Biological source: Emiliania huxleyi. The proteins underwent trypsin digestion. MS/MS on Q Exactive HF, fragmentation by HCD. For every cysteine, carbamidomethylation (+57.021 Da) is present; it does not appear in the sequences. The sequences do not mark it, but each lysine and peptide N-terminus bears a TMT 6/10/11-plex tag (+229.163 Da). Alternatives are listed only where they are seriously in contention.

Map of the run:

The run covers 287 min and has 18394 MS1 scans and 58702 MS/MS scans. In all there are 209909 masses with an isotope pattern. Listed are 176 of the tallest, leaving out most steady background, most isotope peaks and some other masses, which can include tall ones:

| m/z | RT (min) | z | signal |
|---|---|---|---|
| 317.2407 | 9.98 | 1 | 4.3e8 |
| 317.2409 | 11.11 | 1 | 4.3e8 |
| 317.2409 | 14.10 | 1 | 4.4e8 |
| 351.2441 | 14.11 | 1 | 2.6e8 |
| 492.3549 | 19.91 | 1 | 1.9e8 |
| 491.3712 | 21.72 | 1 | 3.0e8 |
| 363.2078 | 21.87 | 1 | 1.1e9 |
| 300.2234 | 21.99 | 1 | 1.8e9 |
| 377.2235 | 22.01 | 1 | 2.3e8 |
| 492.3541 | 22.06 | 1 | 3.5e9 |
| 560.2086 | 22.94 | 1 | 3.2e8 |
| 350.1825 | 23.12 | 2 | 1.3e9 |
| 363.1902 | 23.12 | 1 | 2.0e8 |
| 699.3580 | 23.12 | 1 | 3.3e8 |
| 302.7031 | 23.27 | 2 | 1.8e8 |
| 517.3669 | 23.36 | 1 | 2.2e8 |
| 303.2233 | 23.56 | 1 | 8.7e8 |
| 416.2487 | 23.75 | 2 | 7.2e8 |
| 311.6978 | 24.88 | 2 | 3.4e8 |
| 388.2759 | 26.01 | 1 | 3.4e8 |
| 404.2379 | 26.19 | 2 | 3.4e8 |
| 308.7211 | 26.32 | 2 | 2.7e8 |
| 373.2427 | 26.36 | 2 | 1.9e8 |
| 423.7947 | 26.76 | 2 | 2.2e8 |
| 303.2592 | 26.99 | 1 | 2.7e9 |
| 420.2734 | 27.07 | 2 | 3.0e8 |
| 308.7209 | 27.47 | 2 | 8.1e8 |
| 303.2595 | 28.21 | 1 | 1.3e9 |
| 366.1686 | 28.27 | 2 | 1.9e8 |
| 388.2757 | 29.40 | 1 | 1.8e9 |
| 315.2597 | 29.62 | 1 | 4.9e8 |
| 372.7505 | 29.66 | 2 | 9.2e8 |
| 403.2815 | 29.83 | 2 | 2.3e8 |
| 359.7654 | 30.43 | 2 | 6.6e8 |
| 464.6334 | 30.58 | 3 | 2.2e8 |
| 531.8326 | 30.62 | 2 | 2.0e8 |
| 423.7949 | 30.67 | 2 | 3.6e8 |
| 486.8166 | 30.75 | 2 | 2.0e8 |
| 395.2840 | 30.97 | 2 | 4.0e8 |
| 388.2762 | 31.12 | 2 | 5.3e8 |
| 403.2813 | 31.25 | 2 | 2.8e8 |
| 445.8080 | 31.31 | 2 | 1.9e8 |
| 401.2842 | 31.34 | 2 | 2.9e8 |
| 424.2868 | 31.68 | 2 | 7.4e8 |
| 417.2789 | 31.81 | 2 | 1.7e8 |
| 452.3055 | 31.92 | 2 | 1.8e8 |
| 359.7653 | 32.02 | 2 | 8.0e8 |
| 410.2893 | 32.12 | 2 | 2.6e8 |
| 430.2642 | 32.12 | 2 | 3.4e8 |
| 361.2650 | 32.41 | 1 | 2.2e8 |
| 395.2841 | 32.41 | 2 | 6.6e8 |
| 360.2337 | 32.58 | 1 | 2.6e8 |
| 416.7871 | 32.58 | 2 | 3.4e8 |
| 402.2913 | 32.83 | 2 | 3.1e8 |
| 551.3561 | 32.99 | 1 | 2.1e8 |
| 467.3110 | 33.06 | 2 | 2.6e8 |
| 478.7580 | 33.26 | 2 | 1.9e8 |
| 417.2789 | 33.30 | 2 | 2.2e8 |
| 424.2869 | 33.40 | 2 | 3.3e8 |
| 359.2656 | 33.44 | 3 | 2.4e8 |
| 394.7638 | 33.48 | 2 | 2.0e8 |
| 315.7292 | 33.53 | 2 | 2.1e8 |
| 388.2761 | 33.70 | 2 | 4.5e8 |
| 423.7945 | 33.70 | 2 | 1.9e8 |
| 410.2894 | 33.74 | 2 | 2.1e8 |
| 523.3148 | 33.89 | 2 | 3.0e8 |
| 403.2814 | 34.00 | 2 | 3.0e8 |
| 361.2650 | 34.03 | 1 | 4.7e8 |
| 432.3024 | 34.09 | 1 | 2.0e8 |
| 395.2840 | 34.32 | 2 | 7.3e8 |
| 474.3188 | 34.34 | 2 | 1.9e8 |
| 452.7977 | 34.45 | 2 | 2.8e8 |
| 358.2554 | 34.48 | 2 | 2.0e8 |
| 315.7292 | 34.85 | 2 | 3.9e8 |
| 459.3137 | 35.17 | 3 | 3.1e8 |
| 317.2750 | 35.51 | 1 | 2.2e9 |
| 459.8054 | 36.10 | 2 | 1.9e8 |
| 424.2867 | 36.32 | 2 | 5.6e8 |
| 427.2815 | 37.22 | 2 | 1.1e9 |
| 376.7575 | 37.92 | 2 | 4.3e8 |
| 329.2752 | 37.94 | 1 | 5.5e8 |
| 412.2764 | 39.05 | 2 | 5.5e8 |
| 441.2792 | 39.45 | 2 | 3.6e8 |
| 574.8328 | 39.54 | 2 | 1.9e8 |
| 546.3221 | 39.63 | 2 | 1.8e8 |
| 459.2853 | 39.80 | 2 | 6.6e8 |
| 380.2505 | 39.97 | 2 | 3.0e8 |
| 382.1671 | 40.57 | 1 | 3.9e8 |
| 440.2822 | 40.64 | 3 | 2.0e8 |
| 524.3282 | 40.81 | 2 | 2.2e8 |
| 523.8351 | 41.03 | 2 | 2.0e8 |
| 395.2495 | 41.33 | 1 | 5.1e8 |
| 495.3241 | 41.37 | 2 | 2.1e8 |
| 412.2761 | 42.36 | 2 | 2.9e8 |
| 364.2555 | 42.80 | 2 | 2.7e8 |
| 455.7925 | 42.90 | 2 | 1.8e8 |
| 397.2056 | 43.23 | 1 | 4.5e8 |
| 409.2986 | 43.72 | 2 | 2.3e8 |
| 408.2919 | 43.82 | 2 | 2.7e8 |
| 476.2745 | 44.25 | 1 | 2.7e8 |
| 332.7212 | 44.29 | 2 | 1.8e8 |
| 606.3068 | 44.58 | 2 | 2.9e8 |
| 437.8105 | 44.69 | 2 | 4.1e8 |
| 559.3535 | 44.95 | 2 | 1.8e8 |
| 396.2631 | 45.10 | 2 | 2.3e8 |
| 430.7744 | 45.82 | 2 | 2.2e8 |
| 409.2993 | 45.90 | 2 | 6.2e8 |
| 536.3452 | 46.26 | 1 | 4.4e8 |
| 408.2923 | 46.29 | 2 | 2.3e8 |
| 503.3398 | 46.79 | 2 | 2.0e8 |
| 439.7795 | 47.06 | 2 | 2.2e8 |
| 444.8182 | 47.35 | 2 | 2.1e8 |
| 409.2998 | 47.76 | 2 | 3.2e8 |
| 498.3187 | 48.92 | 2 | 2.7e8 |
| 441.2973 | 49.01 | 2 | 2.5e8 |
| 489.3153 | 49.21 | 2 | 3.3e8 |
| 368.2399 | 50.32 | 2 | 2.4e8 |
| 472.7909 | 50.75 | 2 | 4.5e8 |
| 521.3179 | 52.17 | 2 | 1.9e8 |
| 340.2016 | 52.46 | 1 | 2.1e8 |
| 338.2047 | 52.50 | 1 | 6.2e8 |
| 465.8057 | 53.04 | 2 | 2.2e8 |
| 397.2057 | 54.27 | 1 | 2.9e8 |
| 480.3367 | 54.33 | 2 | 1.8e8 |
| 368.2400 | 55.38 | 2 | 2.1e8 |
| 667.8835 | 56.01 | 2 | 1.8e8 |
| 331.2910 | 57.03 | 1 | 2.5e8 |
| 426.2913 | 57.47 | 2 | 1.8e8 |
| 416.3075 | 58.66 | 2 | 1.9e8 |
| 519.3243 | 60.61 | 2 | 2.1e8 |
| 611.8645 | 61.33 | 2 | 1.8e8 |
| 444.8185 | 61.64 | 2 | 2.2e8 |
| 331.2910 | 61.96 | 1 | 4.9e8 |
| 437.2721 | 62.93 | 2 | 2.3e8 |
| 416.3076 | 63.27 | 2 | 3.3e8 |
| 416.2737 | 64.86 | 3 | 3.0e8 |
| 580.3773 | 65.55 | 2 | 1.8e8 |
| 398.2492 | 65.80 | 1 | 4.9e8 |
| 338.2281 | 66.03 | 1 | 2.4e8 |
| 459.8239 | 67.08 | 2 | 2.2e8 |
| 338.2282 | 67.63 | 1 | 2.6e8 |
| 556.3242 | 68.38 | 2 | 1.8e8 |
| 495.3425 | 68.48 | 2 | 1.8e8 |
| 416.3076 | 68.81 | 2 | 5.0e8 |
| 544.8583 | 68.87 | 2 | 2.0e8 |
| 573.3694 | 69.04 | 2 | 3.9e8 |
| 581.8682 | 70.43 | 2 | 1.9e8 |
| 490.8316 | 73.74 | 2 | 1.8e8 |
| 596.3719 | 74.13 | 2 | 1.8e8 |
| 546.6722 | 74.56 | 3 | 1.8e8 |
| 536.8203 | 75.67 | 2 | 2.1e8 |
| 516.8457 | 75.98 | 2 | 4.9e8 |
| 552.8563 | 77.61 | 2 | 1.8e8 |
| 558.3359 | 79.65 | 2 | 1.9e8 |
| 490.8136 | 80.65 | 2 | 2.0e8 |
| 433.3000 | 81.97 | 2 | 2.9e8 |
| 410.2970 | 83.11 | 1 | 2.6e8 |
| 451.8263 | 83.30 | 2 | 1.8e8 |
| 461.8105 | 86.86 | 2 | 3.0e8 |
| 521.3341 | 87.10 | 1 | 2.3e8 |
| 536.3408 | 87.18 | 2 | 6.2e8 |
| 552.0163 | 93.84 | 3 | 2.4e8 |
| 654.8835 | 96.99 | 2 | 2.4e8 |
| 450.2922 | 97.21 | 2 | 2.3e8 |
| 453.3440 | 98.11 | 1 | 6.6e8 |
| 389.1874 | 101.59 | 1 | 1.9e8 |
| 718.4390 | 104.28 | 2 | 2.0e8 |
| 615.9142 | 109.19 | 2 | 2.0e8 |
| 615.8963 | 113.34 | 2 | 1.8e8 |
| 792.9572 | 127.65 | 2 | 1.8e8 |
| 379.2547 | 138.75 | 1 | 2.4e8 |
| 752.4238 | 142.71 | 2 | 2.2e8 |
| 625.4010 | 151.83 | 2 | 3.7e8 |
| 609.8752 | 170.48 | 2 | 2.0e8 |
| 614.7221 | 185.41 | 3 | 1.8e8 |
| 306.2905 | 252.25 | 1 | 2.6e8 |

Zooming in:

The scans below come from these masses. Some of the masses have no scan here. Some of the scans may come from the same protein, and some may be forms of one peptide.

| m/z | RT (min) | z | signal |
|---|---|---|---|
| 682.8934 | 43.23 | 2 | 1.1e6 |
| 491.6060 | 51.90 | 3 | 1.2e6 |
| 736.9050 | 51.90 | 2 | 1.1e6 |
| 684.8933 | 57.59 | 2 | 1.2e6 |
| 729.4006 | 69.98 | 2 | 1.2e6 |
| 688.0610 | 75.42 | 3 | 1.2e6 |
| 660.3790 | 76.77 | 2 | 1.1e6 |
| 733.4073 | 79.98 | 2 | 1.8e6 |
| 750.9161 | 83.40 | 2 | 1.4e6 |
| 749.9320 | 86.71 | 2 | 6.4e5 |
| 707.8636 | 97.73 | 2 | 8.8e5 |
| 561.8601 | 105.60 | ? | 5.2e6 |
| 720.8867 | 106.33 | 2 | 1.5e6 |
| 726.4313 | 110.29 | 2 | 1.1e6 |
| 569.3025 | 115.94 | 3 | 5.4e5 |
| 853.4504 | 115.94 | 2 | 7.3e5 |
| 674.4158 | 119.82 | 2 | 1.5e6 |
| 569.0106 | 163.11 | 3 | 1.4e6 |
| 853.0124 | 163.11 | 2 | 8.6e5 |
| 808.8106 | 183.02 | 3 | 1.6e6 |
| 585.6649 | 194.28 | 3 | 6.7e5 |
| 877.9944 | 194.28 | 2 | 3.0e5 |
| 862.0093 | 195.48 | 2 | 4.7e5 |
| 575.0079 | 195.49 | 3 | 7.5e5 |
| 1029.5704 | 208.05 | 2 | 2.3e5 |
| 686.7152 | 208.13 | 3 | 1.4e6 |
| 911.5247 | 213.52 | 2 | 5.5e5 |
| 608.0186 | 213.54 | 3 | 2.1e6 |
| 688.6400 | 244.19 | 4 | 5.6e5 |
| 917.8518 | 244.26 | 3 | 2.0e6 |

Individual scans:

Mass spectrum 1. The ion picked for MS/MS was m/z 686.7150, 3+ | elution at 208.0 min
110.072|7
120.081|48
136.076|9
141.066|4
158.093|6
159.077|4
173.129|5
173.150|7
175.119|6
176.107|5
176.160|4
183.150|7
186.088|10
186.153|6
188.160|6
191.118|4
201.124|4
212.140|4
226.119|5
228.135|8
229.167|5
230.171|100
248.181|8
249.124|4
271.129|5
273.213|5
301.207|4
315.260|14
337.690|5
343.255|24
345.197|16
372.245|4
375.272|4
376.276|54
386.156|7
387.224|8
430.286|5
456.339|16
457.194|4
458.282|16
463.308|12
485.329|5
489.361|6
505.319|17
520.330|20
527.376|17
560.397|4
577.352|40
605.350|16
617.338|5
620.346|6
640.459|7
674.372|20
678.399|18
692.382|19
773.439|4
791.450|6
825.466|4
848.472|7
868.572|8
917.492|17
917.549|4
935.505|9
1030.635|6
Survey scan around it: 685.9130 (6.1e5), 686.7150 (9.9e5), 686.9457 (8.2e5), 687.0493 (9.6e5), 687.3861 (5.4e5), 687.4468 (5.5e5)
Explained peaks: y1+ +K 376.276, y2+ +S 463.308, y3+ +G 520.330, y4+ +G 577.352, y5+ +T 678.399, y6+ +F 825.466, b1+ +D 345.197, b2+ +L 458.282, b3+ +F 605.350, b4+ +S 692.382, b5+ +V 791.450, b6+ +G 848.472, b7+ +S 935.505, b4-H2O+ 674.372, b5-H2O+ 773.439, b7-H2O+ 917.492, a2+ 430.286, internal TG-H2O 141.066, internal NA-CO 158.093, internal TG 159.077, internal SI-CO 173.129, internal NA 186.088, internal SI 201.124, internal IN 228.135, internal FT 249.124, imm(F) 120.081, cleaved tag 230.171
Possible peptides:
- DLFSVGSINAFTGGSK (confidence 99%)
Protein: Myosin motor domain-containing protein (EHUX00137_LOCUS31755, A0A7S3T3X6)
Probably mixed in: ILALLDEK, charge 2, m/z 686.95; its peaks: b2+ 456.339, y2+ 505.319, b3+ 527.376, y3+ 620.346, b4+ 640.459, b6+ 868.572, y6+ 917.549, y7+ 1030.635

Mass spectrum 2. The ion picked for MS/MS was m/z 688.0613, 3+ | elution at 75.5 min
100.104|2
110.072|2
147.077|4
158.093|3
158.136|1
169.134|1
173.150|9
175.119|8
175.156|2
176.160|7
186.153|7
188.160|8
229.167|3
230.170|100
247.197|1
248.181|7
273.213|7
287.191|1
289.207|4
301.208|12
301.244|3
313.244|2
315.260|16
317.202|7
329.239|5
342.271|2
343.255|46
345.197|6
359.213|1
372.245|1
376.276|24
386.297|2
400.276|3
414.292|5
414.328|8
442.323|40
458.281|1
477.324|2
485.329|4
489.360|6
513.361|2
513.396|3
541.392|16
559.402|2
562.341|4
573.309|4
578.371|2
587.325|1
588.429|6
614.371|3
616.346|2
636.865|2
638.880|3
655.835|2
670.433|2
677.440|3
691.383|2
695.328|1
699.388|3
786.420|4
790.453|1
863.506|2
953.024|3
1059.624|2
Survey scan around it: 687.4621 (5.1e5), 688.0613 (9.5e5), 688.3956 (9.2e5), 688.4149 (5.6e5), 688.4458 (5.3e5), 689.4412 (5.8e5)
Explained peaks: y1+ +K 376.276, y3+ +GE 562.341, y4+ +E 691.383, y5+ +V 790.453, y7++ +KE 638.880, b1+ +A 301.208, b2+ +L 414.292, b3+ +A 485.329, b4+ +E 614.371, b6+ +GD 786.420, b8++ +KE 636.865, a1+ 273.213, a2+ 386.297, cleaved tag 230.170
Possible peptides:
- ALAEGDKEVEGEK (confidence 99%)
Protein: Histone deacetylase interacting domain-containing protein (EHUX00137_LOCUS9791, A0A7S3RX59)
Probably mixed in: SPVADVTTK, charge 2, m/z 688.42; its peaks: y2+ 477.324, y3+ 578.371, y4+ 677.440, b5+ 699.388, y6+ 863.506, y8+ 1059.624

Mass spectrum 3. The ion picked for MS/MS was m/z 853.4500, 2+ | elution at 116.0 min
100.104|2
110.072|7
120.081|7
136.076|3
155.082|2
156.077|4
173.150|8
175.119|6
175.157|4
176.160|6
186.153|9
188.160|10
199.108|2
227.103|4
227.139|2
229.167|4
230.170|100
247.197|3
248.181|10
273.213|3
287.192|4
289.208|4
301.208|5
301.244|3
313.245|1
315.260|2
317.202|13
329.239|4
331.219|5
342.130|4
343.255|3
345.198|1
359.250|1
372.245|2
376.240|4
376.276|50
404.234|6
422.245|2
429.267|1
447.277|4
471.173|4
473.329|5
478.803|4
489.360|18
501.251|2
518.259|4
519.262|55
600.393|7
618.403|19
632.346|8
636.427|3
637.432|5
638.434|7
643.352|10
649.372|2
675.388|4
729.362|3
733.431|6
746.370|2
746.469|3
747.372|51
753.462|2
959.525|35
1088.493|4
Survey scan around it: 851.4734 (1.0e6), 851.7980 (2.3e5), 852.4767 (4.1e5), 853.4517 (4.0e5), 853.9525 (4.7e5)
Explained peaks: y1+ +K 376.276, y2+ +I 489.360, y3+ +E 618.403, y4+ +D 733.431, y6+ +PE 959.525, b1+ +S 317.202, b2+ +S 404.234, b3+ +D 519.262, b4+ +L 632.346, b5+ +D 747.372, b8+ +PED 1088.493, y1-NH3+ 359.250, y3-H2O+ 600.393, b3-H2O+ 501.251, b5-H2O+ 729.362, a1+ 289.208, a2+ 376.240, internal PE-CO 199.108, internal PE 227.103, internal DPE 342.130, internal PEDE 471.173, cleaved tag 230.170
Possible peptides:
- SSDLDPEDEIK (confidence 99%)
Protein: Myosin motor domain-containing protein (EHUX00137_LOCUS31755, A0A7S3T3X6)

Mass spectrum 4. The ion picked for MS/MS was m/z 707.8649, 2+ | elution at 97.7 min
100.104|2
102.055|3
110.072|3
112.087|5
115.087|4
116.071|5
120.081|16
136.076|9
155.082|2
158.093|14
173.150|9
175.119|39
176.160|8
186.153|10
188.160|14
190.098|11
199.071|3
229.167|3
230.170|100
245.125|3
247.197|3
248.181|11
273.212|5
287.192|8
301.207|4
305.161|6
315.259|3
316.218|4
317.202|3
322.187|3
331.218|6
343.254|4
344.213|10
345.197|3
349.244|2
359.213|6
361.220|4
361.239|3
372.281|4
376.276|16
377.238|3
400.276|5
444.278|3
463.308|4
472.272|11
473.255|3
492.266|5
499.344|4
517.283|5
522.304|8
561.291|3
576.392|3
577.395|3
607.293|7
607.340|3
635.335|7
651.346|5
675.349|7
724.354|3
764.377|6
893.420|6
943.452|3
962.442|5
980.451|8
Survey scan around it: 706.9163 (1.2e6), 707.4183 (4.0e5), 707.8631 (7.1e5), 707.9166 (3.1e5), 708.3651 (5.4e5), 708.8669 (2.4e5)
Explained peaks: y1+ +R 175.119, y2+ +F 322.187, y4+ +SI 522.304, y5+ +E 651.346, y7+ +YE 943.452, b1+ +N 344.213, b2+ +Q 472.272, b3+ +Y 635.335, b4+ +E 764.377, b5+ +E 893.420, b6+ +S 980.451, y1-NH3+ 158.093, y2-NH3+ 305.161, b6-H2O+ 962.442, a1+ 316.218, a2+ 444.278, a3+ 607.340, imm(E) 102.055, imm(R-NH3) 112.087, imm(F) 120.081, imm(Y) 136.076, cleaved tag 230.170
Possible peptides:
- NQYEESIFR (confidence 99%)
Protein: Histone deacetylase interacting domain-containing protein (EHUX00137_LOCUS9791, A0A7S3RX59)

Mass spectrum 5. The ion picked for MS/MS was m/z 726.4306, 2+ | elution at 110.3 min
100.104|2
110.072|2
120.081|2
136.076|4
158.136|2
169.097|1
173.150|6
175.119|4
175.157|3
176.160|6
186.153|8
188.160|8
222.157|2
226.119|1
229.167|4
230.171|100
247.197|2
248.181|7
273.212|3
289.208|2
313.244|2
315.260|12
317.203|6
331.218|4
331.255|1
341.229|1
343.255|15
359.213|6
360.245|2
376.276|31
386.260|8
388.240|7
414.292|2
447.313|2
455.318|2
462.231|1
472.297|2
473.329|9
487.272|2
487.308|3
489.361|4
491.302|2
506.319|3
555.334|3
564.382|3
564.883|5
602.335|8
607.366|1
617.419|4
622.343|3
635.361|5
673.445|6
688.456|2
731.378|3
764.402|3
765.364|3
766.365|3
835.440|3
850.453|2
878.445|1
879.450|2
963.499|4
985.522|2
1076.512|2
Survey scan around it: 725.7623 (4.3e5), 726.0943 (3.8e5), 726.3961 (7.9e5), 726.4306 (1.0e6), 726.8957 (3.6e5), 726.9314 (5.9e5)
Explained peaks: y1+ +K 376.276, y2+ +I 489.361, y3+ +Q 617.419, y4+ +A 688.456, b1+ +I 343.255, b2+ +Y 506.319, b3+ +E 635.361, b4+ +E 764.402, b5+ +A 835.440, b6+ +Q 963.499, a1+ 315.260, a3+ 607.366, imm(Y) 136.076, cleaved tag 230.171
Possible peptides:
- IYEEAQIK (confidence 99%)
Protein: Myosin motor domain-containing protein (EHUX00137_LOCUS31755, A0A7S3T3X6)

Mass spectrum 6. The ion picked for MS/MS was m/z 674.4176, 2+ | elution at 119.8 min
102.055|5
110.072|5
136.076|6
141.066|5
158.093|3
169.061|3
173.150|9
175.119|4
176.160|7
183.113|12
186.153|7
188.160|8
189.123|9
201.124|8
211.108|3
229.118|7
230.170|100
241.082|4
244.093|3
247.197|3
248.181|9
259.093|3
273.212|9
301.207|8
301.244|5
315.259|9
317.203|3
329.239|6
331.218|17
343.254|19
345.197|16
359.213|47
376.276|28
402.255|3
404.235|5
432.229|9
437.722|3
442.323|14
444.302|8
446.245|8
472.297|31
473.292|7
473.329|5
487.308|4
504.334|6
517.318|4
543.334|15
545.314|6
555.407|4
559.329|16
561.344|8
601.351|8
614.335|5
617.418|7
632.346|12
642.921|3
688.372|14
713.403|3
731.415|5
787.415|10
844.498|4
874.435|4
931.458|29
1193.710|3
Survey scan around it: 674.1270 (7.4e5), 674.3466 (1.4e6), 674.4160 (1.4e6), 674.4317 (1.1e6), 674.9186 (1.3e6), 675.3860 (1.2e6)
Explained peaks: y1+ +K 376.276, y2+ +Q 504.334, y3+ +L 617.418, b1+ +D 345.197, b2+ +S 432.229, b3+ +L 545.314, b4+ +S 632.346, b5+ +V 731.415, b6+ +L 844.498, y2-NH3+ 487.308, b4-H2O+ 614.335, b5-H2O+ 713.403, a1+ 317.203, a2+ 404.235, a3+ 517.318, cleaved tag 230.170
Possible peptides:
- DSLSVLQK (confidence 99%)
Protein: Myosin motor domain-containing protein (EHUX00137_LOCUS31755, A0A7S3T3X6)

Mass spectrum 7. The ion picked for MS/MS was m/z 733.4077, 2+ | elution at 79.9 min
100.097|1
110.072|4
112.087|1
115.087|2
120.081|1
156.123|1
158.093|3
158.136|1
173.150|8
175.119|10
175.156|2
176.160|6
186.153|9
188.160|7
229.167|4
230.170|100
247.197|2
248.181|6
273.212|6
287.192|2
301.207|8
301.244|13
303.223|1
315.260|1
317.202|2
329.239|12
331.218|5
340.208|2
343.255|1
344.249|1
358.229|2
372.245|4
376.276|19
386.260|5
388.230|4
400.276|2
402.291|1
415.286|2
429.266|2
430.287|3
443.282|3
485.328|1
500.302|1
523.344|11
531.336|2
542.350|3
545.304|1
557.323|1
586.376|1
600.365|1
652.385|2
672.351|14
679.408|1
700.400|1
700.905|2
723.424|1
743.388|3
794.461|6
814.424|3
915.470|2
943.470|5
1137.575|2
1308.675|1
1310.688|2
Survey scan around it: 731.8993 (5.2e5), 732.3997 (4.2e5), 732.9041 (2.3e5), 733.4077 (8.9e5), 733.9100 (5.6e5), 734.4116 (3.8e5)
Explained peaks: y1+ +K 376.276, y2+ +F 523.344, y3+ +E 652.385, y4+ +A 723.424, y5+ +A 794.461, y10+ 1137.575, b1+ +V 329.239, b2+ +G 386.260, b3+ +G 443.282, b4+ +G 500.302, b5+ +G 557.323, b6+ +D 672.351, b7+ +A 743.388, b8+ +A 814.424, b9+ +E 943.470, a1+ 301.244, a3+ 415.286, a9+ 915.470, imm(F) 120.081, cleaved tag 230.170
Possible peptides:
- VGGGGDAAEFK (confidence 99%)
Protein: Myosin motor domain-containing protein (EHUX00137_LOCUS31755, A0A7S3T3X6)

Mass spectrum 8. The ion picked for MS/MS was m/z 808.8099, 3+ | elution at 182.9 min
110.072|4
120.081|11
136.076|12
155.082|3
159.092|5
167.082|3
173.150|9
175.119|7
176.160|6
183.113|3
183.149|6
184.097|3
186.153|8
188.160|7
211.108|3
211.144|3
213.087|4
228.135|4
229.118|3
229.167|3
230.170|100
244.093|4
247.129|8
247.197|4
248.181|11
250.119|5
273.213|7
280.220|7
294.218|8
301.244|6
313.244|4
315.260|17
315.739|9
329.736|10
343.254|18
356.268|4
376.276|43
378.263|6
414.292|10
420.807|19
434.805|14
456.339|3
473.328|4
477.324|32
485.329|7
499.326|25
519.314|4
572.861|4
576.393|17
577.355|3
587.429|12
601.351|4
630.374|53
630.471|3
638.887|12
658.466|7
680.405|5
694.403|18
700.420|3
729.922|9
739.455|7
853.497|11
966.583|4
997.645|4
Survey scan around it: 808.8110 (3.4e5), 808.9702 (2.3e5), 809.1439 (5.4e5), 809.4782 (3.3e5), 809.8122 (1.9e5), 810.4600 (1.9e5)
Explained peaks: y1+ +K 376.276, y2+ +T 477.324, y3+ +V 576.393, y4+ +Y 739.455, y5+ +N 853.497, y6+ +I 966.583, y7++ +A 519.314, b1+ +K 587.429, b1++ 294.218, b2+ +A 658.466, b2++ 329.736, b3++ +P 378.263, b4++ +I 434.805, b5+ +E 997.645, b5++ 499.326, b6++ +F 572.861, b7++ +D 630.374, b8++ +Q 694.403, b9++ +A 729.922, a2+ 630.471, internal PI-CO 183.149, internal PI 211.144, internal IN 228.135, internal DQ 244.093, imm(F) 120.081, imm(Y) 136.076, cleaved tag 230.170
Possible peptides:
- KAPIEFDQAINYVTK (confidence 99%)
Protein: Histone deacetylase interacting domain-containing protein (EHUX00137_LOCUS9791, A0A7S3RX59)

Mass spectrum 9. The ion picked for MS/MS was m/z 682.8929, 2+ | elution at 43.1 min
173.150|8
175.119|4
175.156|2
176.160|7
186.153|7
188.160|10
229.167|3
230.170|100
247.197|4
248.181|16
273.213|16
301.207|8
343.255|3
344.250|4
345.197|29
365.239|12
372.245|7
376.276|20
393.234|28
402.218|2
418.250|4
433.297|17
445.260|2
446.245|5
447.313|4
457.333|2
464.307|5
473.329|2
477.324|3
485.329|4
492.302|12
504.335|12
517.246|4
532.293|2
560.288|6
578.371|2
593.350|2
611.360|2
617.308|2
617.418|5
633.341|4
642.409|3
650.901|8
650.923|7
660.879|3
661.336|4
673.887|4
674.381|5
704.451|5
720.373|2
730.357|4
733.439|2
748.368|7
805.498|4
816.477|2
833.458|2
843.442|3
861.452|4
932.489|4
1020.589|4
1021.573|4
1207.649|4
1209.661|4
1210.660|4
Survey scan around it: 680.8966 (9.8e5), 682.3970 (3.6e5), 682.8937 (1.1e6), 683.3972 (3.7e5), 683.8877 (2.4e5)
Explained peaks: y1+ +K 376.276, y2+ +G 433.297, y3+ +A 504.335, y4+ +L 617.418, y5+ +S 704.451, y6+ +T 805.498, y8+ +TN 1020.589, b1+ +D 345.197, b2+ +T 446.245, b3+ +N 560.288, b4+ +T 661.336, b5+ +S 748.368, b6+ +L 861.452, b7+ +A 932.489, b5-H2O+ 730.357, b6-H2O+ 843.442, a2+ 418.250, a3+ 532.293, a4+ 633.341, a5+ 720.373, a6+ 833.458, parent-H2O++ 673.887, parent-NH3++ 674.381, cleaved tag 230.170
Possible peptides:
- DTNTSLAGK (confidence 99%)
Protein: Hypoxanthine phosphoribosyltransferase (EHUX00137_LOCUS46492, R1B493)

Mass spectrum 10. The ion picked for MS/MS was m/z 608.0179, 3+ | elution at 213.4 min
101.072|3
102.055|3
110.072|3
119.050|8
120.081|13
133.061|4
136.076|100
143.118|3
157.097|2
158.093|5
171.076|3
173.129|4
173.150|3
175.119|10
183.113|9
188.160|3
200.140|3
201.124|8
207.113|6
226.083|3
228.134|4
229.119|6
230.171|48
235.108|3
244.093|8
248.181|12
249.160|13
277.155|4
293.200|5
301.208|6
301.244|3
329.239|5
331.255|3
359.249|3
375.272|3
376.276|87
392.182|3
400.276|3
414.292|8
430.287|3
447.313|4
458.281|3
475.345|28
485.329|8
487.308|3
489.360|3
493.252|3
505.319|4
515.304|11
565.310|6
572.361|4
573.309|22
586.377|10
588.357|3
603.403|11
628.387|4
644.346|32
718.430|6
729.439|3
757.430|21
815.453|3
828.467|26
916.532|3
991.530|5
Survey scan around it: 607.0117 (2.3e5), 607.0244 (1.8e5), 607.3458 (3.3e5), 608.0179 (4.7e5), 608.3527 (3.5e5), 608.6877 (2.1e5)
Explained peaks: y1+ +K 376.276, y2+ +V 475.345, y3+ +Q 603.403, y4+ +D 718.430, b1+ +V 329.239, b2+ +E 458.281, b3+ +D 573.309, b4+ +A 644.346, b5+ +L 757.430, b6+ +A 828.467, b7+ +Y 991.530, y1-NH3+ 359.249, y3-NH3+ 586.377, a1+ 301.244, a2+ 430.287, a5+ 729.439, internal QV-CO 200.140, internal LD-CO 201.124, internal AY-CO 207.113, internal QV 228.134, internal LD 229.119, internal AY 235.108, internal DQ 244.093, internal YL-CO 249.160, internal YL 277.155, internal YLD 392.182, imm(Q) 101.072, imm(E) 102.055, imm(Y) 136.076, cleaved tag 230.171
Possible peptides:
- VEDALAYLDQVK (confidence 99%)
Protein: Histone deacetylase interacting domain-containing protein (EHUX00137_LOCUS9791, A0A7S3RX59)

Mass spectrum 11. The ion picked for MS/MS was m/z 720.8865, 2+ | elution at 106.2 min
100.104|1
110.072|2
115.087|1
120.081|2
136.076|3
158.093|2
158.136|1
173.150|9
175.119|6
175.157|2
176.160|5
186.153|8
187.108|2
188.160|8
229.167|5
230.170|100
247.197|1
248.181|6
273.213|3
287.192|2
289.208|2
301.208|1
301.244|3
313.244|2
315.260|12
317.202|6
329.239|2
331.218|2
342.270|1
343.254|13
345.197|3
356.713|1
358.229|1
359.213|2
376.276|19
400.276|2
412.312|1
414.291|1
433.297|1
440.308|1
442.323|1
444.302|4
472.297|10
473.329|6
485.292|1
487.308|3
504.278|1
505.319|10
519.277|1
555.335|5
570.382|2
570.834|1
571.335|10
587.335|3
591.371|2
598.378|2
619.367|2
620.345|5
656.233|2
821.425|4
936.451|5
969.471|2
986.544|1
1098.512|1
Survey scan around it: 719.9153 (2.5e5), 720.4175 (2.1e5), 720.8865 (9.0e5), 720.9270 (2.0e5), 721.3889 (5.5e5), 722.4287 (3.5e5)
Explained peaks: y1+ +K 376.276, y2+ +E 505.319, y3+ +D 620.345, y6+ +FSD 969.471, y7+ +E 1098.512, b1+ +I 343.254, b2+ +E 472.297, b3+ +F 619.367, b5+ +SD 821.425, b6+ +D 936.451, y2-H2O+ 487.308, a1+ 315.260, a2+ 444.302, a3+ 591.371, imm(F) 120.081, cleaved tag 230.170
Possible peptides:
- IEFSDDEK (confidence 99%)
Protein: Histone deacetylase interacting domain-containing protein (EHUX00137_LOCUS9791, A0A7S3RX59)

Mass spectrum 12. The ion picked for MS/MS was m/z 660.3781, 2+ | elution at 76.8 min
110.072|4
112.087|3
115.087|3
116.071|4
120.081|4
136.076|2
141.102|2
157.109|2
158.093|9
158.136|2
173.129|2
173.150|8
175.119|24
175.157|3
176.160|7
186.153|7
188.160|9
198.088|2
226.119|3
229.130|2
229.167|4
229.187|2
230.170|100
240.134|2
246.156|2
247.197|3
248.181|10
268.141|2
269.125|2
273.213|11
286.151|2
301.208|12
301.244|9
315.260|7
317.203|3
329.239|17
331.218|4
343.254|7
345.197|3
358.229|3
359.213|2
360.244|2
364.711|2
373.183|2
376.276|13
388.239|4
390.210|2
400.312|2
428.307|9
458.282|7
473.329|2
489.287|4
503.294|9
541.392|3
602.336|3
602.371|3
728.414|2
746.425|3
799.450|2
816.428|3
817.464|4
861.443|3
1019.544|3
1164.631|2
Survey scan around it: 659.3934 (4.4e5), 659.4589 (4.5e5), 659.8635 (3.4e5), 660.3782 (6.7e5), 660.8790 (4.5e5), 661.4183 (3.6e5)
Explained peaks: y1+ +R 175.119, y2+ +A 246.156, y4+ +GS 390.210, y5+ +L 503.294, y11+ 1019.544, b1+ +A 301.208, b2+ +S 388.239, b3+ +T 489.287, b4+ +L 602.371, b6+ +GS 746.425, b7+ +A 817.464, y1-H2O+ 157.109, y1-NH3+ 158.093, y2-NH3+ 229.130, y4-NH3+ 373.183, b6-H2O+ 728.414, b7-H2O+ 799.450, a1+ 273.213, a2+ 360.244, imm(R-NH3) 112.087, cleaved tag 230.170
Possible peptides:
- ASTLGSALGSAR (confidence 99%)
Protein: Myosin motor domain-containing protein (EHUX00137_LOCUS31755, A0A7S3T3X6)

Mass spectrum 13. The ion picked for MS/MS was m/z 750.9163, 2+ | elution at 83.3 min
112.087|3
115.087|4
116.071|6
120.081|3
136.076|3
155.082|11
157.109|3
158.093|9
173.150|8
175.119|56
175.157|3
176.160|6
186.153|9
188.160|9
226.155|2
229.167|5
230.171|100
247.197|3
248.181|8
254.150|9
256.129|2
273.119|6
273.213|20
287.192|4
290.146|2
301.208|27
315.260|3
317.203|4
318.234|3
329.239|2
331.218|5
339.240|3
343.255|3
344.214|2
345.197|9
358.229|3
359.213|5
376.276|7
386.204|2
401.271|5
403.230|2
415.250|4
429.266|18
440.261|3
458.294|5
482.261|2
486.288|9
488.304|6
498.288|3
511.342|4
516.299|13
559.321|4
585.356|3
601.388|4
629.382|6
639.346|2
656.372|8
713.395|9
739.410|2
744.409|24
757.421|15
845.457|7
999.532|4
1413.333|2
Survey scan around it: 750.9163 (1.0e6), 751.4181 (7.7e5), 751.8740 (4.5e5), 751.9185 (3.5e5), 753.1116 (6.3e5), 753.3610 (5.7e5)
Explained peaks: y1+ +R 175.119, y2+ +D 290.146, y3+ +I 403.230, y5+ +GV 559.321, y6+ +P 656.372, y7+ +T 757.421, b1+ +A 301.208, b2+ +Q 429.266, b3+ +S 516.299, b4+ +I 629.382, b5+ +D 744.409, b6+ +T 845.457, b8+ +PG 999.532, y1-H2O+ 157.109, y1-NH3+ 158.093, y2-NH3+ 273.119, y3-NH3+ 386.204, y6-NH3+ 639.346, y7-H2O+ 739.410, b3-H2O+ 498.288, a1+ 273.213, a2+ 401.271, a3+ 488.304, a4+ 601.388, internal PG 155.082, internal PGV 254.150, internal TPG 256.129, internal PGVID 482.261, imm(R-NH3) 112.087, cleaved tag 230.171
Possible peptides:
- AQSIDTPGVIDR (confidence 99%)
Protein: Histone deacetylase interacting domain-containing protein (EHUX00137_LOCUS9791, A0A7S3RX59)

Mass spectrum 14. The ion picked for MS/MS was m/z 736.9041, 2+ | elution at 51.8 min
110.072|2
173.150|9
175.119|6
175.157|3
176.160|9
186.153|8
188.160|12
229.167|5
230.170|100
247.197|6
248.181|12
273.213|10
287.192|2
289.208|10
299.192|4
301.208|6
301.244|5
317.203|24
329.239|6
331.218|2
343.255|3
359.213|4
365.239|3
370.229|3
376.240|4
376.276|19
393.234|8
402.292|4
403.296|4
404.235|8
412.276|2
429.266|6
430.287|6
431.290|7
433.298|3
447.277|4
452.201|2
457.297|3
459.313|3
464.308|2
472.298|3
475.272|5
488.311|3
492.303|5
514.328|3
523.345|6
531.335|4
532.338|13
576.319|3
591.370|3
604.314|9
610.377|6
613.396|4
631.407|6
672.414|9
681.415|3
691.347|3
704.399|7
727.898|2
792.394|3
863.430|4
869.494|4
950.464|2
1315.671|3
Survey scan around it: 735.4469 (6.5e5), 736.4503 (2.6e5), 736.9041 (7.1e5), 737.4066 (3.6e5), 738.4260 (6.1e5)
Explained peaks: y1+ +K 376.276, y2+ +F 523.345, y3+ +S 610.377, y4+ +A 681.415, y6+ +ST 869.494, b1+ +S 317.203, b2+ +S 404.235, b3+ +A 475.272, b4+ +E 604.314, b5+ +S 691.347, b6+ +T 792.394, b7+ +A 863.430, b8+ +S 950.464, a1+ 289.208, a2+ 376.240, a3+ 447.277, a4+ 576.319, parent-H2O++ 727.898, cleaved tag 230.170
Possible peptides:
- SSAESTASFK (confidence 99%)
Protein: Uncharacterized protein (EHUX00137_LOCUS15737, A0A7S3S8Q2)

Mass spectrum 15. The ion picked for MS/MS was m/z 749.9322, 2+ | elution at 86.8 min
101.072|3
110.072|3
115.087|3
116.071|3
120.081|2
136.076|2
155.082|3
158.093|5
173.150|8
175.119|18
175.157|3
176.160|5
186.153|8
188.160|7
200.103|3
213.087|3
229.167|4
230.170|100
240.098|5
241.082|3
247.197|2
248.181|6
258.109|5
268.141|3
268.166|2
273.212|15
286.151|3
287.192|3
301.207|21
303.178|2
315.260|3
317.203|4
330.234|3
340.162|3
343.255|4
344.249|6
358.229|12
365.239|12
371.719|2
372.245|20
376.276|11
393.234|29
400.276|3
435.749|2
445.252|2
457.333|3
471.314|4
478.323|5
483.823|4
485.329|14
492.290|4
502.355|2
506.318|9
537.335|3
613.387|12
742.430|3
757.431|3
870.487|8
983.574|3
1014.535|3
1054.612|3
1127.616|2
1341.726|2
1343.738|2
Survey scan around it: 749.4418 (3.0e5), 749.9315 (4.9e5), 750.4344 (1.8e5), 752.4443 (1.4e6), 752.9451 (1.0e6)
Explained peaks: y1+ +R 175.119, y2+ +Q 303.178, y4+ +AA 445.252, y7+ +QLA 757.431, y9+ +QE 1014.535, y10+ +L 1127.616, b1+ +A 301.207, b2+ +A 372.245, b3+ +L 485.329, b4+ +Q 613.387, b5+ +E 742.430, b6+ +Q 870.487, b7+ +L 983.574, b8+ +A 1054.612, y1-NH3+ 158.093, y2-NH3+ 286.151, a1+ 273.212, a2+ 344.249, a3+ 457.333, imm(Q) 101.072, cleaved tag 230.170
Possible peptides:
- AALQEQLAAAQR (confidence 99%)
Protein: Myosin motor domain-containing protein (EHUX00137_LOCUS31755, A0A7S3T3X6)

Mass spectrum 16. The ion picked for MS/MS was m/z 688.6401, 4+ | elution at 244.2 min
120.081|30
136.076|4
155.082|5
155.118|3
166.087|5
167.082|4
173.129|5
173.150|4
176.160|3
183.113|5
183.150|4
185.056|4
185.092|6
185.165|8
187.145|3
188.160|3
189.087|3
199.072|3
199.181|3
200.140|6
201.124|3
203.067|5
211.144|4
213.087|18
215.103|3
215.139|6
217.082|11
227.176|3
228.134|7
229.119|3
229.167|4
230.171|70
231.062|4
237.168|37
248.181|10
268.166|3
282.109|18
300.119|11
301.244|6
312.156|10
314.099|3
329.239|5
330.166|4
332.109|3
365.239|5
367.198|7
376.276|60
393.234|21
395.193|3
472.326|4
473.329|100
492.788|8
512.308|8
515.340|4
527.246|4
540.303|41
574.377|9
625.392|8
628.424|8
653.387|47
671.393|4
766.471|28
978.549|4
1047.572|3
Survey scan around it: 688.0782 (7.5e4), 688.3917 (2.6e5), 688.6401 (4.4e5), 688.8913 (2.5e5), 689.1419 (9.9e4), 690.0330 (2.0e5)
Explained peaks: y1+ +K 376.276, y2+ +P 473.329, y2++ 237.168, y3+ +T 574.377, b1+ +Y 393.234, b2+ +F 540.303, b3+ +I 653.387, b4+ +L 766.471, b6+ +PD 978.549, y4-H2O+ 671.393, b7-H2O+ 1047.572, a1+ 365.239, a2+ 512.308, a3+ 625.392, internal SL-CO 173.129, internal SL-H2O 183.113, internal LP-CO 183.150, internal DS-H2O 185.056, internal PD-CO 185.092, internal TL-CO 187.145, internal DT-CO 189.087, internal DT-H2O 199.072, internal IL-CO 199.181, internal LN-CO 200.140, internal SL 201.124, internal DS 203.067, internal LP 211.144, internal PD 213.087, internal VD 215.103, internal TL 215.139, internal DT 217.082, internal IL 227.176, internal LN 228.134, internal LD 229.119, internal DD 231.062, internal PDS-H2O 282.109, internal PDS 300.119, internal LDT-H2O 312.156, internal DDT-H2O 314.099, internal LDT 330.166, internal DDT 332.109, internal PDSLN 527.246, imm(F) 120.081, imm(Y) 136.076, cleaved tag 230.171
Possible peptides:
- YFILPDSLNLDTLLVDDTPK selected as M+1 (confidence 90%)
Protein: Small nuclear ribonucleoprotein Sm D1 (EMIHUDRAFT_452526, R1DK02)

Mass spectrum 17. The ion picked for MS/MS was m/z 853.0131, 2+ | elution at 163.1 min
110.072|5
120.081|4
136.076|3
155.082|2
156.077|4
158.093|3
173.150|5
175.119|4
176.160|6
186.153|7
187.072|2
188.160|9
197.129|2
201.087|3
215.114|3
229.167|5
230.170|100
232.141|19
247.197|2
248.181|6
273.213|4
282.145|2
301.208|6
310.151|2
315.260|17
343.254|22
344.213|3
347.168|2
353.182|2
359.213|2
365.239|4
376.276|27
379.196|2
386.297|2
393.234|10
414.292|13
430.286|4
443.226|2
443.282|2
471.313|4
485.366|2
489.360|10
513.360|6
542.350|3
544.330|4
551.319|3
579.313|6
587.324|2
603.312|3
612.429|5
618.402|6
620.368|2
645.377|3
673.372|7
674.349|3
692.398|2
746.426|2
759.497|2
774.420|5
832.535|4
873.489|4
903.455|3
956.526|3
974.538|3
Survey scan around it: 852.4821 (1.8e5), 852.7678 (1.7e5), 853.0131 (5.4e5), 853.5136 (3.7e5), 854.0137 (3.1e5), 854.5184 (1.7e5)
Explained peaks: y1+ +K 376.276, y2+ +L 489.360, y3+ +E 618.402, y5+ +TI 832.535, b1+ +L 343.254, b2+ +S 430.286, b3+ +N 544.330, b4+ +E 673.372, b5+ +T 774.420, b6+ +V 873.489, b7+ +T 974.538, b7-H2O+ 956.526, a1+ 315.260, a4+ 645.377, a5+ 746.426, cleaved tag 230.170
Possible peptides:
- LSNETVTIELK (confidence 99%)
Protein: Small nuclear ribonucleoprotein Sm D1 (EMIHUDRAFT_452526, R1DK02)

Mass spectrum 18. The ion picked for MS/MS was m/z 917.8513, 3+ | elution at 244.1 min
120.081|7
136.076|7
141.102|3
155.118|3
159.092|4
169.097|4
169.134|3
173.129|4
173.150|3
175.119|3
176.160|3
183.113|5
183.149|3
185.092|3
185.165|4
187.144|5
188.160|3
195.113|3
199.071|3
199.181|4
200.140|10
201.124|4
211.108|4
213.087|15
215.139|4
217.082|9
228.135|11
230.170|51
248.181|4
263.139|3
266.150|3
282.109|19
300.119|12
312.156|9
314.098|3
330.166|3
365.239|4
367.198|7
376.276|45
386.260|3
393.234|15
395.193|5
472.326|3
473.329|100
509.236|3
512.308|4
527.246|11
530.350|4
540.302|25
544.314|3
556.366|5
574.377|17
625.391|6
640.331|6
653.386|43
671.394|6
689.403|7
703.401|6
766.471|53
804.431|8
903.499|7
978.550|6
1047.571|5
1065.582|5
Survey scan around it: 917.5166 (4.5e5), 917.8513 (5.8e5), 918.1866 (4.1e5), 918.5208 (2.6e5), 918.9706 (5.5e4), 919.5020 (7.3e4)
Explained peaks: y1+ +K 376.276, y2+ +P 473.329, y3+ +T 574.377, y4+ +D 689.403, y5+ +D 804.431, y6+ +V 903.499, b1+ +Y 393.234, b2+ +F 540.302, b3+ +I 653.386, b4+ +L 766.471, b6+ +PD 978.550, b7+ +S 1065.582, y3-H2O+ 556.366, y4-H2O+ 671.394, b7-H2O+ 1047.571, a1+ 365.239, a2+ 512.308, a3+ 625.391, internal SL-CO 173.129, internal SL-H2O 183.113, internal PD-CO 185.092, internal TL-CO 187.144, internal DT-H2O 199.071, internal LN-CO 200.140, internal SL 201.124, internal PD 213.087, internal TL 215.139, internal DT 217.082, internal LN 228.135, internal PDS-H2O 282.109, internal PDS 300.119, internal LDT-H2O 312.156, internal LDT 330.166, internal PDSLN 527.246, internal PDSLNL 640.331, imm(F) 120.081, imm(Y) 136.076, cleaved tag 230.170
Possible peptides:
- YFILPDSLNLDTLLVDDTPK selected as M+1 (confidence 99%)
Protein: Small nuclear ribonucleoprotein Sm D1 (EMIHUDRAFT_452526, R1DK02)

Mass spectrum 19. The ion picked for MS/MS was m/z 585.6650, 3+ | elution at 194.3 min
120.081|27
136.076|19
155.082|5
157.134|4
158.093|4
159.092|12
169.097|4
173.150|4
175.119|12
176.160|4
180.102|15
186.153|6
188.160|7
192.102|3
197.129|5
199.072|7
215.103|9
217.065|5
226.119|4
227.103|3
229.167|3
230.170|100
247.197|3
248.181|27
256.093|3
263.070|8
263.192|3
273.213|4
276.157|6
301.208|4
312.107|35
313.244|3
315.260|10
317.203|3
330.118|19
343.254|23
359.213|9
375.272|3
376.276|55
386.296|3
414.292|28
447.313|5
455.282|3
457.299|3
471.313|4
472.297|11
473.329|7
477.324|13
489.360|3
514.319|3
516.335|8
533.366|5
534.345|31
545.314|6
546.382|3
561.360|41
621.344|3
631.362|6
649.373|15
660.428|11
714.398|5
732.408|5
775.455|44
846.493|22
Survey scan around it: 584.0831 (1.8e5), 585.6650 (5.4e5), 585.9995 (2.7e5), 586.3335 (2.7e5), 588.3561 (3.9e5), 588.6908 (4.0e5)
Explained peaks: y1+ +K 376.276, y2+ +T 477.324, y3+ +G 534.345, y4+ +D 649.373, b1+ +L 343.254, b2+ +A 414.292, b3+ +F 561.360, b4+ +V 660.428, b5+ +D 775.455, b6+ +A 846.493, y3-H2O+ 516.335, y4-H2O+ 631.362, y5-CH4SO+ 732.408, a1+ 315.260, a2+ 386.296, a3+ 533.366, internal VD 215.103, internal M(+15.99)D 263.070, imm(F) 120.081, cleaved tag 230.170
Possible peptides:
- LAFVDALM(+15.99)DGTK (confidence 99%)
Protein: Myosin motor domain-containing protein (EHUX00137_LOCUS31755, A0A7S3T3X6)

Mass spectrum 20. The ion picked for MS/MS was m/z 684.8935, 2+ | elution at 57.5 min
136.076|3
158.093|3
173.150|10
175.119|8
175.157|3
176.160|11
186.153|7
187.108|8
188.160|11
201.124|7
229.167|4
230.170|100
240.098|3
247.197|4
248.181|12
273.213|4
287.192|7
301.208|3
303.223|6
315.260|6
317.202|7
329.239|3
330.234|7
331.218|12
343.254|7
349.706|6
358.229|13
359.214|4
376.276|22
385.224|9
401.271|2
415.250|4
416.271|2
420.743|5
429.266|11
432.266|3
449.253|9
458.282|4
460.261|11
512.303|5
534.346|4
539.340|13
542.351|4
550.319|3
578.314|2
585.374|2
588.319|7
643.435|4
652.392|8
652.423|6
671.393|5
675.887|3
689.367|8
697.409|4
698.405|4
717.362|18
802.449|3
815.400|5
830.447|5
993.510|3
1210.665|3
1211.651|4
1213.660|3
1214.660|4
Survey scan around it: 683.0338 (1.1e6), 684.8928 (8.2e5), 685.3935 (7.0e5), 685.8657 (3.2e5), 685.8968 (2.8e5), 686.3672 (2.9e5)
Explained peaks: y1+ +K 376.276, y2+ +Y 539.340, y3+ +I 652.423, b1+ +T 331.218, b2+ +E 460.261, b3+ +Q 588.319, b4+ +E 717.362, b5+ +I 830.447, b6+ +Y 993.510, a1+ 303.223, a2+ 432.266, a4+ 689.367, a5+ 802.449, parent-H2O++ 675.887, imm(Y) 136.076, cleaved tag 230.170
Possible peptides:
- TEQEIYK (confidence 99%)
Protein: Myosin motor domain-containing protein (EHUX00137_LOCUS31755, A0A7S3T3X6)

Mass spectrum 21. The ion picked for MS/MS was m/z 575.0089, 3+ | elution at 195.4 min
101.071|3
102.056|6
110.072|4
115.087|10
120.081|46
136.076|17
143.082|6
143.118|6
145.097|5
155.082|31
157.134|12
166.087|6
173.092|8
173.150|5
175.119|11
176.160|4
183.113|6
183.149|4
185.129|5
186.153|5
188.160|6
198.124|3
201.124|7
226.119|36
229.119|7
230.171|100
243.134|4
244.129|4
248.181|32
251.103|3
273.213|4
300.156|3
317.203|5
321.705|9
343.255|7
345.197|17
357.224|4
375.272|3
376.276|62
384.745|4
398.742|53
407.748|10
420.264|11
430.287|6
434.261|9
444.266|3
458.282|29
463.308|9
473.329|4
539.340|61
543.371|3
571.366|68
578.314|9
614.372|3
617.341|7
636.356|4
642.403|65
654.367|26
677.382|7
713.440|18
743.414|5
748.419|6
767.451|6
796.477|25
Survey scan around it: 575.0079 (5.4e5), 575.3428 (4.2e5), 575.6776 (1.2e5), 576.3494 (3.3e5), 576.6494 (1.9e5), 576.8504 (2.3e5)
Explained peaks: y1+ +K 376.276, y2+ +Y 539.340, y3+ +D 654.367, y4+ +L 767.451, b1+ +D 345.197, b2+ +L 458.282, b3+ +L 571.366, b4+ +A 642.403, b5+ +A 713.440, y3-H2O+ 636.356, b6-H2O+ 796.477, a1+ 317.203, a2+ 430.287, a3+ 543.371, internal AA-CO 115.087, internal AA 143.082, internal AT-CO 145.097, internal AT-H2O 155.082, internal LA-CO 157.134, internal AT 173.092, internal LA 185.129, internal LD-CO 201.124, internal AAT-H2O 226.119, internal LD 229.119, internal AAT 244.129, internal ALD 300.156, imm(Y) 136.076, cleaved tag 230.171
Possible peptides:
- DLLAATAALDYK (confidence 99%)
Protein: Myosin motor domain-containing protein (EHUX00137_LOCUS31755, A0A7S3T3X6)

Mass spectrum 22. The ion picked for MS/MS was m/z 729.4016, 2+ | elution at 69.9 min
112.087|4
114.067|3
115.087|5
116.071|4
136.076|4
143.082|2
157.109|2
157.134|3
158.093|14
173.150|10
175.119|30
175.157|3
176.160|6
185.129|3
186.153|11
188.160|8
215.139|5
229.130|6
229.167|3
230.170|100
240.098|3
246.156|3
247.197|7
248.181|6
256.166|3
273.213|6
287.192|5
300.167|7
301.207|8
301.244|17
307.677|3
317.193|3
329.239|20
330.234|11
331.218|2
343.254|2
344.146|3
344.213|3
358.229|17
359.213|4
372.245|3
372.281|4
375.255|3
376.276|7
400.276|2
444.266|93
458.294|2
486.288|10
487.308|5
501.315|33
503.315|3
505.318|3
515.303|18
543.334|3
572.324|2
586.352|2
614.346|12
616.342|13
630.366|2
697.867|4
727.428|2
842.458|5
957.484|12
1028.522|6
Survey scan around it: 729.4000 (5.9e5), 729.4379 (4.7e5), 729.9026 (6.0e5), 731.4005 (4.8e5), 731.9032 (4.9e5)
Explained peaks: y1+ +R 175.119, y2+ +A 246.156, y3+ +A 317.193, y5+ +AI 501.315, y6+ +D 616.342, b1+ +Q 358.229, b2+ +Q 486.288, b3+ +Q 614.346, b4+ +I 727.428, b5+ +D 842.458, b6+ +D 957.484, b7+ +A 1028.522, y1-H2O+ 157.109, y1-NH3+ 158.093, y2-NH3+ 229.130, y3-NH3+ 300.167, a1+ 330.234, a2+ 458.294, a3+ 586.352, internal AIA 256.166, internal IDD 344.146, imm(R-NH3) 112.087, cleaved tag 230.170
Possible peptides:
- QQQIDDAIAAR (confidence 99%)
Protein: Myosin motor domain-containing protein (EHUX00137_LOCUS31755, A0A7S3T3X6)

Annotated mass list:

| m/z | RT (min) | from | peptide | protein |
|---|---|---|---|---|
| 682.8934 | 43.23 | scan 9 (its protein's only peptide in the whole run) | DTNTSLAGK | Hypoxanthine phosphoribosyltransferase (R1B493) (rests on one peptide) |
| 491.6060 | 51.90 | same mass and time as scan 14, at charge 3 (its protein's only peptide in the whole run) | SSAESTASFK | Uncharacterized protein (A0A7S3S8Q2) (rests on one peptide) |
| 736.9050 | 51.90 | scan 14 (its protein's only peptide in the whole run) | SSAESTASFK | Uncharacterized protein (A0A7S3S8Q2) (rests on one peptide) |
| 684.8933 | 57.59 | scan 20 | TEQEIYK | Myosin motor domain-containing protein (A0A7S3T3X6) |
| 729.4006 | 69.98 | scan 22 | QQQIDDAIAAR | Myosin motor domain-containing protein (A0A7S3T3X6) |
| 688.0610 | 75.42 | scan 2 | ALAEGDKEVEGEK | Histone deacetylase interacting domain-containing protein (A0A7S3RX59) |
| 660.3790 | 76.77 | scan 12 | ASTLGSALGSAR | Myosin motor domain-containing protein (A0A7S3T3X6) |
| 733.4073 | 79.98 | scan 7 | VGGGGDAAEFK | Myosin motor domain-containing protein (A0A7S3T3X6) |
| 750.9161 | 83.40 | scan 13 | AQSIDTPGVIDR | Histone deacetylase interacting domain-containing protein (A0A7S3RX59) |
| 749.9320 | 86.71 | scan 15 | AALQEQLAAAQR | Myosin motor domain-containing protein (A0A7S3T3X6) |
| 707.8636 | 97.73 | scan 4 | NQYEESIFR | Histone deacetylase interacting domain-containing protein (A0A7S3RX59) |
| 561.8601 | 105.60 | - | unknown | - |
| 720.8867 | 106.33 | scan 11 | IEFSDDEK | Histone deacetylase interacting domain-containing protein (A0A7S3RX59) |
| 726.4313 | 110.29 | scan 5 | IYEEAQIK | Myosin motor domain-containing protein (A0A7S3T3X6) |
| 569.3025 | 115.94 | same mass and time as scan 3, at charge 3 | SSDLDPEDEIK | Myosin motor domain-containing protein (A0A7S3T3X6) |
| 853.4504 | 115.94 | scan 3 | SSDLDPEDEIK | Myosin motor domain-containing protein (A0A7S3T3X6) |
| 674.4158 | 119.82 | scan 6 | DSLSVLQK | Myosin motor domain-containing protein (A0A7S3T3X6) |
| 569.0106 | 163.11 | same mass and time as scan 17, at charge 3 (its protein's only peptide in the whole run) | LSNETVTIELK | Small nuclear ribonucleoprotein Sm D1 (R1DK02) (rests on one peptide) |
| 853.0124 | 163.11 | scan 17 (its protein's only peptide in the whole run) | LSNETVTIELK | Small nuclear ribonucleoprotein Sm D1 (R1DK02) (rests on one peptide) |
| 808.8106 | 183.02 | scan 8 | KAPIEFDQAINYVTK | Histone deacetylase interacting domain-containing protein (A0A7S3RX59) |
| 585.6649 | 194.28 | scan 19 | LAFVDALM(+15.99)DGTK | Myosin motor domain-containing protein (A0A7S3T3X6) |
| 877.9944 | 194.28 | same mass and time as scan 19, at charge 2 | LAFVDALM(+15.99)DGTK | Myosin motor domain-containing protein (A0A7S3T3X6) |
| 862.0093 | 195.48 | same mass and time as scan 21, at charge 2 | DLLAATAALDYK | Myosin motor domain-containing protein (A0A7S3T3X6) |
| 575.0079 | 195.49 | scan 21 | DLLAATAALDYK | Myosin motor domain-containing protein (A0A7S3T3X6) |
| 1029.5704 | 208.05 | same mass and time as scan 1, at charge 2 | DLFSVGSINAFTGGSK | Myosin motor domain-containing protein (A0A7S3T3X6) |
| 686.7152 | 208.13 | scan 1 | DLFSVGSINAFTGGSK | Myosin motor domain-containing protein (A0A7S3T3X6) |
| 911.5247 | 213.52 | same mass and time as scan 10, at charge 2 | VEDALAYLDQVK | Histone deacetylase interacting domain-containing protein (A0A7S3RX59) |
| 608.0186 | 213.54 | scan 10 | VEDALAYLDQVK | Histone deacetylase interacting domain-containing protein (A0A7S3RX59) |
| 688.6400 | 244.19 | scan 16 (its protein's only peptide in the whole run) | YFILPDSLNLDTLLVDDTPK selected as M+1 | Small nuclear ribonucleoprotein Sm D1 (R1DK02) (rests on one peptide) |
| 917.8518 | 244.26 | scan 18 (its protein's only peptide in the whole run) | YFILPDSLNLDTLLVDDTPK selected as M+1 | Small nuclear ribonucleoprotein Sm D1 (R1DK02) (rests on one peptide) |

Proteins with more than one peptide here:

- Scans 1, 3, 5, 6, 7, 12, 15, 19, 20, 21 and 22: 11 peptides of Myosin motor domain-containing protein (EHUX00137_LOCUS31755, A0A7S3T3X6). These scans cover residues 128-135, 321-339, 499-505, 632-647, 776-787, 1083-1094, 1132-1143, 1417-1427, 1456-1467 and 1487-1497 of its 1585 residues.
- Scans 2, 4, 8, 10, 11 and 13: 6 peptides of Histone deacetylase interacting domain-containing protein (EHUX00137_LOCUS9791, A0A7S3RX59). These scans cover residues 205-216, 238-249, 274-281, 374-388, 680-688 and 828-840 of its 1193 residues.
- Scans 16, 17 and 18: 2 peptides of Small nuclear ribonucleoprotein Sm D1 (EMIHUDRAFT_452526, R1DK02). These scans cover residues 10-20 and 67-86 of its 207 residues.